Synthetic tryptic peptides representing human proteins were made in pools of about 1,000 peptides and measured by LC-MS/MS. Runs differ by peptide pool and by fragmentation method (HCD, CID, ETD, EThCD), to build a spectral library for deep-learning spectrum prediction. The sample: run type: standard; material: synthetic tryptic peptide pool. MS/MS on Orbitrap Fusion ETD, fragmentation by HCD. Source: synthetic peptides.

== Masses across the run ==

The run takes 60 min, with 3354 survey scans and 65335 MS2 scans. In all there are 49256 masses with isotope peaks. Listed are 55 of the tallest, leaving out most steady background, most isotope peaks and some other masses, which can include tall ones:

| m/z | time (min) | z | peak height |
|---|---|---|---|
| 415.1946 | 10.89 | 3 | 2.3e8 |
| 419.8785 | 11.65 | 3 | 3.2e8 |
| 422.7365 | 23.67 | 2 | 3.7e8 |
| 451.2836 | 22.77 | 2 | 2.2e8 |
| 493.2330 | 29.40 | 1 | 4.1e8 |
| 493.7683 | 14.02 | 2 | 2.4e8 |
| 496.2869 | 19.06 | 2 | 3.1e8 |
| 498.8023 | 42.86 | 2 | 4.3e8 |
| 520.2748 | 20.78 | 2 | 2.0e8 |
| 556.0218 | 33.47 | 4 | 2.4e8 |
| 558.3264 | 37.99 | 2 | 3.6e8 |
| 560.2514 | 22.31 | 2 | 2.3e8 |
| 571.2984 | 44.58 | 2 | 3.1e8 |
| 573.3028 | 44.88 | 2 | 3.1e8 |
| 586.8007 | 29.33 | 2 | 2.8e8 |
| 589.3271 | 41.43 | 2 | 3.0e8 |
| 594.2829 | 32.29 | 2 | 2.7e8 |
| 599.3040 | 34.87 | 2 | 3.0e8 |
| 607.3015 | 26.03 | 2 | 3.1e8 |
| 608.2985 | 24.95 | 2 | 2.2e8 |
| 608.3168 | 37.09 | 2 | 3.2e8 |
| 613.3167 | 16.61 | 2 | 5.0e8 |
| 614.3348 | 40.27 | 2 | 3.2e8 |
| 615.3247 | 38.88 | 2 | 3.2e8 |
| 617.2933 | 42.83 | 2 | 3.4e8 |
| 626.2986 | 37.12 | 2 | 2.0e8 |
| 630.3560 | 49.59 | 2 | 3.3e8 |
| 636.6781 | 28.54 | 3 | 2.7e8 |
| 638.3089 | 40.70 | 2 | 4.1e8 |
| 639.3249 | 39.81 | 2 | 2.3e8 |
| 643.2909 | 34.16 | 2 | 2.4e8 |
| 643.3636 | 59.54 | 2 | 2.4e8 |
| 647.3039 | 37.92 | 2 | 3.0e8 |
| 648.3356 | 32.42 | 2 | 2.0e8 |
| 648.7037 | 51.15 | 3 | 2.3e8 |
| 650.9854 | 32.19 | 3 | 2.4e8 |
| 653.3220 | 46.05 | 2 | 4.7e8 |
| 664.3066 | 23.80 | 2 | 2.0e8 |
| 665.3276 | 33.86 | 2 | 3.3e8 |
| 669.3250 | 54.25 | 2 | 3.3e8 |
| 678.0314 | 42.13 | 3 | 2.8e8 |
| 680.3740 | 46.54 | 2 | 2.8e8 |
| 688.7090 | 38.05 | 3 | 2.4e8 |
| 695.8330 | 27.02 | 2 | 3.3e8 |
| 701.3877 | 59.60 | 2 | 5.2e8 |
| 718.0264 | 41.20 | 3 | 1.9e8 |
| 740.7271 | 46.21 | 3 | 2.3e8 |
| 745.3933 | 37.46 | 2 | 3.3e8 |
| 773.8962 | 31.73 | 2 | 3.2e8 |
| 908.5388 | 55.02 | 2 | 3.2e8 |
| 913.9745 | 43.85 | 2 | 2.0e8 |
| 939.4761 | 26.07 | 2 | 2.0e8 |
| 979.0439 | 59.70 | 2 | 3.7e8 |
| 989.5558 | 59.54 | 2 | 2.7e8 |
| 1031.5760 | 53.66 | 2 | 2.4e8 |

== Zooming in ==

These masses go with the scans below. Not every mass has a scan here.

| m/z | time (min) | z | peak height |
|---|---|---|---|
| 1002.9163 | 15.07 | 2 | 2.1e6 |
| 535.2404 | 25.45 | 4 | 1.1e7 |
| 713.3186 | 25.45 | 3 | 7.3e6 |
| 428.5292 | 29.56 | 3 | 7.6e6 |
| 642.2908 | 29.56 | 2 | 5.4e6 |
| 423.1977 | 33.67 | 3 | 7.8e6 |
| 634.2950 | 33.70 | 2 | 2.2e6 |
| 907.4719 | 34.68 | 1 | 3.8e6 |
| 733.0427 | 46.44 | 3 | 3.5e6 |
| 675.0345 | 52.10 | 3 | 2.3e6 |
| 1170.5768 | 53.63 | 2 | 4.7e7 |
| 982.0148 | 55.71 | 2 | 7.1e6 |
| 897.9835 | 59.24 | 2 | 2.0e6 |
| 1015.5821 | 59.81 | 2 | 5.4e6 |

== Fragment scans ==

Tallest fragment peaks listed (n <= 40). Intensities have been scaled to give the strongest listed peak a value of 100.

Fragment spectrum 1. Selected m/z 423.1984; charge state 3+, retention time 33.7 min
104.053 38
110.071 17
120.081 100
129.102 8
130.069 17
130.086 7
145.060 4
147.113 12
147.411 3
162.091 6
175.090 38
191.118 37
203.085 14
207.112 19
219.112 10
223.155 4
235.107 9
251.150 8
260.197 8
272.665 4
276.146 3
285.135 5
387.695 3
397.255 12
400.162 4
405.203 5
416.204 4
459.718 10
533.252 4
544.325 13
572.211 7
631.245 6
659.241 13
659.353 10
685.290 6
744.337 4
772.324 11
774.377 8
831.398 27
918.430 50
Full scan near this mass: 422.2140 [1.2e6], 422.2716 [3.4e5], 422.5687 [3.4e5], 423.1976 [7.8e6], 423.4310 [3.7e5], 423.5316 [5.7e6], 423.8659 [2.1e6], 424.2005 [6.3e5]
Fragment ions: 104.053 Imm-M, 110.071 Imm-H, 120.081 Imm-F, 129.102 y1-H2O, 130.086 y1-NH3, 145.060 int SG, 147.113 y1, 175.090 a2, 191.118 int AF-CO, 203.085 b2, 207.112 int FS-CO, 219.112 int AF, 223.155 int HI-CO, 235.107 int FS, 251.150 int HI, 260.197 y2, 272.665 y4++, 285.135 int FH, 387.695 y6++, 397.255 y3, 400.162 int DFH, 416.204 y7++, 459.718 y8++, 533.252 y9++, 544.325 y4, 659.353 y5, 774.377 y6, 831.398 y7, 918.430 y8
ID: MAFSGDDFHIK
Confidence: firm, 99%

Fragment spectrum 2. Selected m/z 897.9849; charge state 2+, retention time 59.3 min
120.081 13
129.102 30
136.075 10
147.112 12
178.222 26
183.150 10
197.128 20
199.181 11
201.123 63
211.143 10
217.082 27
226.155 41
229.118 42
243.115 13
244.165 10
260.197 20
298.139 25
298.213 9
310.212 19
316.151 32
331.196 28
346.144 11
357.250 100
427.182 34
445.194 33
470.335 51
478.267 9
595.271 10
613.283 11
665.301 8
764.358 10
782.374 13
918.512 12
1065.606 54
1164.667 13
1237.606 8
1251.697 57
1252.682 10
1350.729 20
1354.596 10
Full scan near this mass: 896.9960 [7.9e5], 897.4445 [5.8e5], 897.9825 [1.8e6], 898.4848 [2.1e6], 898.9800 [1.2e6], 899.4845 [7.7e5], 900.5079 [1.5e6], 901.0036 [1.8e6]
Fragment ions: 120.081 Imm-F, 136.075 Imm-Y, 183.150 int LP-CO, 201.123 a2, 211.143 int LP, 217.082 int SE, 226.155 int PK, 229.118 b2, 260.197 y2, 298.139 b3-H2O, 310.212 int VLP, 316.151 b3, 357.250 y3, 427.182 b4-H2O, 445.194 b4, 470.335 y4, 613.283 b6-H2O, 1065.606 y9, 1164.667 y10, 1251.697 y11, 1252.682 y11 iso1
ID: DISEVSVFDAYVLPKL
Confidence: firm, 99%

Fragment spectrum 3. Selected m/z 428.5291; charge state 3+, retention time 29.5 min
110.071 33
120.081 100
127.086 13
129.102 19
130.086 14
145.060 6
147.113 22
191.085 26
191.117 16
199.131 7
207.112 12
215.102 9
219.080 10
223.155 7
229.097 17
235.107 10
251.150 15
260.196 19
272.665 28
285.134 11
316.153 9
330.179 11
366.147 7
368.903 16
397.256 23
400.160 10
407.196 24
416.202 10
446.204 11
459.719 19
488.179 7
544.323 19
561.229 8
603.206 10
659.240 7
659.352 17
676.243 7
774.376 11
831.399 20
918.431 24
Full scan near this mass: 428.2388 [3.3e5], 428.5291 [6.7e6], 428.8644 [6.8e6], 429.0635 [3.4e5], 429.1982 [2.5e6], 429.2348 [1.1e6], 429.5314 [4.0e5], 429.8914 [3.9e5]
Against scan 1, this peptide measures about 15.99 Da heavier. Shared peaks include that scan's y4, y4++, y5, y6, y7, y7++, y8 and y8++. Moved by the same mass: that scan's b2 to 219.080.
Fragment ions: 110.071 Imm-H, 120.081 Imm-F, 129.102 y1-H2O, 130.086 y1-NH3, 145.060 int SG, 147.113 y1, 191.085 a2, 199.131 y3++, 207.112 int FS-CO, 219.080 b2, 223.155 int HI-CO, 235.107 int FS, 251.150 int HI, 260.196 y2, 272.665 y4++, 285.134 int FH, 330.179 y5++, 366.147 b3, 397.256 y3, 400.160 int DFH, 407.196 y7-H2O++, 416.202 y7++, 446.204 b5-CH4SO, 459.719 y8++, 544.323 y4, 561.229 b6-CH4SO, 659.352 y5, 774.376 y6, 831.399 y7, 918.431 y8
ID: M[Oxidation]AFSGDDFHIK
Confidence: firm, 99%

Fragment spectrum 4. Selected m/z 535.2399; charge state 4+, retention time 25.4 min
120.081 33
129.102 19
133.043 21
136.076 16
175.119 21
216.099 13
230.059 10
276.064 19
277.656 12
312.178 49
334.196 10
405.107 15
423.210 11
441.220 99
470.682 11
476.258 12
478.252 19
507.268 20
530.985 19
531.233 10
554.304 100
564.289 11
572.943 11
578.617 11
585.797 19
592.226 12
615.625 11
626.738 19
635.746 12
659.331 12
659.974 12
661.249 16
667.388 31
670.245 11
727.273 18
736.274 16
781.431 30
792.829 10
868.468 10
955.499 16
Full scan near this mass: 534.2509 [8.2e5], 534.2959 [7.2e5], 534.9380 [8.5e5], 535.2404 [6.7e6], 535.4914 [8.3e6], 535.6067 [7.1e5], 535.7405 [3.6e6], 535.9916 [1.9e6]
Fragment ions: 120.081 Imm-F, 133.043 a1, 175.119 y1, 216.099 int SQ, 276.064 b2, 277.656 y4++, 312.178 y2, 334.196 y5++, 405.107 b3, 423.210 y3-H2O, 441.220 y3, 478.252 y8++, 530.985 precursor-NH3++++, 531.233 precursor-NH3++++ iso1, 554.304 y4, 578.617 y15+++, 585.797 y10++, 592.226 b10++, 626.738 b11-H2O++, 635.746 b11++, 659.331 y11++, 659.974 y17+++, 667.388 y5, 727.273 b13-H2O++, 736.274 b13++, 781.431 y6, 792.829 b14++, 868.468 y7, 955.499 y8
ID: C[Carbamidomethyl]DEC[Carbamidomethyl]GKAFSQSSNLIEHR
Confidence: firm, 99%

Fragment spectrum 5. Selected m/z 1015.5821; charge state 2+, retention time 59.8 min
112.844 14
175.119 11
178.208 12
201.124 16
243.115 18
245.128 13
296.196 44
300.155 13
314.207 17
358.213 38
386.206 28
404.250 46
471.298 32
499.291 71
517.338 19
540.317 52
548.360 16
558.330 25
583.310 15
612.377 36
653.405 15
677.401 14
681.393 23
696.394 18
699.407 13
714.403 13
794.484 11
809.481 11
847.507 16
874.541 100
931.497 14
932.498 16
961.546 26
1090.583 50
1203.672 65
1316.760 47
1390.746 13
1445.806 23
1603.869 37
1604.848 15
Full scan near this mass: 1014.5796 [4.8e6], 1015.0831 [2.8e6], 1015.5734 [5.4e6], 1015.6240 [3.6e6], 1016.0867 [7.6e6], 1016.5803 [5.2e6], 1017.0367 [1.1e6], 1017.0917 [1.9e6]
Fragment ions: 175.119 y1, 201.124 b2, 296.196 b3-H2O, 300.155 int AVE, 314.207 b3, 548.360 y4, 677.401 y5, 696.394 b7-H2O, 714.403 b7, 809.481 b8-H2O, 847.507 y7, 961.546 y8, 1090.583 y9, 1203.672 y10, 1316.760 y11, 1445.806 y12, 1603.869 y14, 1604.848 y14 iso1
ID: LSLLGTEIIENAVEFILR
Confidence: firm, 99%

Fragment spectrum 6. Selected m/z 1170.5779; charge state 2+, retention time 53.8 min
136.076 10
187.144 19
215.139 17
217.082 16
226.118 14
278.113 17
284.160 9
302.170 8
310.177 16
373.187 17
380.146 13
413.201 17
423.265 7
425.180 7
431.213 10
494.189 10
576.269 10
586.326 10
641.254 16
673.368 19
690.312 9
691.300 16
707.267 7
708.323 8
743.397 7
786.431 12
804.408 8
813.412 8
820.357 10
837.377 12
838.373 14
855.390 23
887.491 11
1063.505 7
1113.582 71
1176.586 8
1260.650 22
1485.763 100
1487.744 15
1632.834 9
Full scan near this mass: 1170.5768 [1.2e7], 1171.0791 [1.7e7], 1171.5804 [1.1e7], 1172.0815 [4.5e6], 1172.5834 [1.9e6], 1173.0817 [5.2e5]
Fragment ions: 136.076 Imm-Y, 187.144 a2, 215.139 b2, 217.082 int SE, 226.118 int PQ, 278.113 int YN, 284.160 b3-H2O, 302.170 b3, 310.177 y2, 373.187 int FPQ, 380.146 int SEY, 413.201 b4-H2O, 423.265 y3, 425.180 int YNF, 431.213 b4, 494.189 int SEYN, 576.269 b5-H2O, 586.326 y4, 673.368 y5, 690.312 b6-H2O, 691.300 b6-NH3, 708.323 b6, 743.397 y12++, 786.431 y6, 837.377 b7-H2O, 838.373 b7-NH3, 855.390 b7, 887.491 y7, 1063.505 y17++, 1113.582 y9, 1260.650 y10, 1485.763 y12, 1632.834 y13
ID: TLSEYNFPQFPETLSYLYK
Confidence: firm, 99%

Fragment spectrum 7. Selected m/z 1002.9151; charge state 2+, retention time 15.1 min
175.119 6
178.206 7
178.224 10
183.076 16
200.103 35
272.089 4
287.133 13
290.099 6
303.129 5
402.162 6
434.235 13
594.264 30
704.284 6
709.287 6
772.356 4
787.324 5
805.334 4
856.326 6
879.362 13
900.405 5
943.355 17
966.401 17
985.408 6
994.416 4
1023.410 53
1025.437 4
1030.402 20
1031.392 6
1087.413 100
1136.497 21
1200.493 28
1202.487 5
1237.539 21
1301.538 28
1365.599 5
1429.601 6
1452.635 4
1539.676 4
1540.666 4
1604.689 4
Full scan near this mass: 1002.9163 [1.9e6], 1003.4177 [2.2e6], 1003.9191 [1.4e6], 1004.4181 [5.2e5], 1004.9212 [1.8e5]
Fragment ions: 175.119 y1, 183.076 b2-NH3, 200.103 b2, 272.089 int SDS-H2O, 287.133 b3, 290.099 int SDS, 303.129 int SSQ, 402.162 b4, 434.235 y4, 594.264 y5, 704.284 b7, 709.287 y6, 787.324 b8-H2O, 805.334 b8, 856.326 y7, 879.362 y8-CH4SO, 900.405 b9-H2O, 943.355 y8, 966.401 y9-CH4SO, 1023.410 y10-CH4SO, 1030.402 y9, 1031.392 y9 iso1, 1087.413 y10, 1136.497 y11-CH4SO, 1200.493 y11, 1237.539 y12-CH4SO, 1301.538 y12, 1365.599 y13-CH4SO, 1429.601 y13, 1452.635 y14-CH4SO, 1539.676 y15-CH4SO, 1540.666 y15-CH4SO iso1
ID: AQSDSSQTLGSSM[Oxidation]DC[Carbamidomethyl]STAR
Confidence: firm, 99%

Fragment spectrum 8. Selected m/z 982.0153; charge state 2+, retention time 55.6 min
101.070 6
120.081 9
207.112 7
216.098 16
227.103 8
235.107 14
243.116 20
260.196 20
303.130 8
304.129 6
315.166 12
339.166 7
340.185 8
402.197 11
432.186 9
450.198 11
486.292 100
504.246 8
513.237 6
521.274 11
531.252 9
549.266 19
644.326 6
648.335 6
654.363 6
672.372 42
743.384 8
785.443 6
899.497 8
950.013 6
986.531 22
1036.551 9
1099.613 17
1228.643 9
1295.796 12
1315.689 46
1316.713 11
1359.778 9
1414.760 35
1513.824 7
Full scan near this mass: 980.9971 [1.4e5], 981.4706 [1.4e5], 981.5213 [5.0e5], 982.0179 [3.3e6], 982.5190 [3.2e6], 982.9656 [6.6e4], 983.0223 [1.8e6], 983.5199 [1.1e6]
Fragment ions: 101.070 Imm-Q, 120.081 Imm-F, 207.112 a2, 216.098 int SQ, 227.103 int PE, 235.107 b2, 260.196 y2, 303.130 int SSQ, 304.129 b3-H2O, 315.166 int SQV, 340.185 int PEL, 402.197 int SSQV, 432.186 b4-H2O, 450.198 b4, 486.292 y4, 521.274 a5, 531.252 b5-H2O, 549.266 b5, 648.335 b6, 654.363 y5-H2O, 672.372 y5, 899.497 y7, 986.531 y8, 1099.613 y9, 1315.689 y11, 1316.713 y11 iso1, 1414.760 y12, 1513.824 y13
ID: FSSQVVSELSNIWPELK
Confidence: firm, 99%

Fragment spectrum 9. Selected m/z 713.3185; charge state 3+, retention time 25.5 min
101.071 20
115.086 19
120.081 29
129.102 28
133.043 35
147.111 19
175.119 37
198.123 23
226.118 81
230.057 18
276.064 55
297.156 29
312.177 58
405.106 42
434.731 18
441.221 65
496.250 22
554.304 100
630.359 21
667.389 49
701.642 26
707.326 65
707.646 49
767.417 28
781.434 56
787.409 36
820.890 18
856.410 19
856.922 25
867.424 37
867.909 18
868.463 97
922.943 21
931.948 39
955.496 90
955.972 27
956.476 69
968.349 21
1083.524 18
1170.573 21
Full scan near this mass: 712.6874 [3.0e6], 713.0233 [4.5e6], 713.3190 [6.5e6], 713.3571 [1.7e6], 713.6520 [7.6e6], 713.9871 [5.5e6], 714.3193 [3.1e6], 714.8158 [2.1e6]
The same neutral mass as scan 4, at another charge and at about the same time. Shared peaks include scan 4's y1, y2, y3, y4, y5, y6, y7 and y8.
Fragment ions: 101.071 Imm-Q, 120.081 Imm-F, 133.043 a1, 175.119 y1, 276.064 b2, 312.177 y2, 405.106 b3, 434.731 y7++, 441.221 y3, 554.304 y4, 667.389 y5, 707.646 precursor-NH3+++, 781.434 y6, 787.409 y14++, 867.424 y15++, 868.463 y7, 922.943 y16-H2O++, 931.948 y16++, 955.496 y8, 968.349 b8, 1170.573 y10
ID: C[Carbamidomethyl]DEC[Carbamidomethyl]GKAFSQSSNLIEHR
Confidence: firm, 99%

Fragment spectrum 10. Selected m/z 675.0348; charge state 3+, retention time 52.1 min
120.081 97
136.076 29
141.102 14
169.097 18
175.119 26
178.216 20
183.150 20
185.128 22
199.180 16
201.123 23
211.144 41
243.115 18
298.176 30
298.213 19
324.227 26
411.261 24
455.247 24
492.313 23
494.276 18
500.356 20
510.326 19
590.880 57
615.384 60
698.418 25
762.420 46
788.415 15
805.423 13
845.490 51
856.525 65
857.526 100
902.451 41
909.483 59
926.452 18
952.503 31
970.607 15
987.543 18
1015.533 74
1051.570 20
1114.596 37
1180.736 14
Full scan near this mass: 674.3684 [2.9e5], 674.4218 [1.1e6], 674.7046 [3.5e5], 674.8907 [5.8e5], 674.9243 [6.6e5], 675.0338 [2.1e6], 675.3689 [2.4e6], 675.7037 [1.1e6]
Fragment ions: 120.081 Imm-F, 136.076 Imm-Y, 175.119 y1, 455.247 y7++, 500.356 y4, 615.384 y5, 698.418 y6-CH4SO, 762.420 y6, 788.415 b7, 845.490 y7-CH4SO, 902.451 b9, 909.483 y7, 987.543 a10, 1015.533 b10, 1114.596 b11
ID: AFIVHGYGGLVFM[Oxidation]DLLVR
Confidence: good, 90%

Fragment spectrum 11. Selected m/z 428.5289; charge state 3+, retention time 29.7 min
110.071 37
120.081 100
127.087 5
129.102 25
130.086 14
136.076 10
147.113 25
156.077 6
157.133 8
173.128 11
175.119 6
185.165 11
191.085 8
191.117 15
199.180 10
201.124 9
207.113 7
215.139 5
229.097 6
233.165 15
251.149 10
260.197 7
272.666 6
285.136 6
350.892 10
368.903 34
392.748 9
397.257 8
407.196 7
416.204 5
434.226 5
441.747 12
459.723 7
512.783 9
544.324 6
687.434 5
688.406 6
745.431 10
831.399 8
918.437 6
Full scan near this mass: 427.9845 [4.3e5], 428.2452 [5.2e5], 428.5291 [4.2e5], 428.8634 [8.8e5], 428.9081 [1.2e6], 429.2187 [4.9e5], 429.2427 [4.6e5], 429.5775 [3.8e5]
The same precursor as scan 3 and at about the same time. Shared peaks include scan 3's y2, y3, y4, y4++, y7, y7++, y8 and y8++.
Fragment ions: 110.071 Imm-H, 120.081 Imm-F, 129.102 y1-H2O, 130.086 y1-NH3, 147.113 y1, 191.085 a2, 251.149 int HI, 260.197 y2, 272.666 y4++, 285.136 int FH, 397.257 y3, 407.196 y7-H2O++, 416.204 y7++, 459.723 y8++, 544.324 y4, 831.399 y7, 918.437 y8
ID: M[Oxidation]AFSGDDFHIK
Confidence: firm, 99%

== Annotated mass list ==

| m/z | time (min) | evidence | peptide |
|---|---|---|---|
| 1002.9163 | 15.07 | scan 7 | AQSDSSQTLGSSM[Oxidation]DC[Carbamidomethyl]STAR |
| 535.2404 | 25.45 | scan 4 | C[Carbamidomethyl]DEC[Carbamidomethyl]GKAFSQSSNLIEHR |
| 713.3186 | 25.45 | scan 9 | C[Carbamidomethyl]DEC[Carbamidomethyl]GKAFSQSSNLIEHR |
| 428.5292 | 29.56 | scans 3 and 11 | M[Oxidation]AFSGDDFHIK |
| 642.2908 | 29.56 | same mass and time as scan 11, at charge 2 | M[Oxidation]AFSGDDFHIK |
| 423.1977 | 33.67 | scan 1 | MAFSGDDFHIK |
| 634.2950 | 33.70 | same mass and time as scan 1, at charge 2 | MAFSGDDFHIK |
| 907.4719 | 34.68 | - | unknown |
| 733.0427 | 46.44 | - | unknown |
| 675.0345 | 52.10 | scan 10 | AFIVHGYGGLVFM[Oxidation]DLLVR |
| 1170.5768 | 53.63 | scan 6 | TLSEYNFPQFPETLSYLYK |
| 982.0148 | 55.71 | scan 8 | FSSQVVSELSNIWPELK |
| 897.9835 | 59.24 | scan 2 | DISEVSVFDAYVLPKL |
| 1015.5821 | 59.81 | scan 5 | LSLLGTEIIENAVEFILR |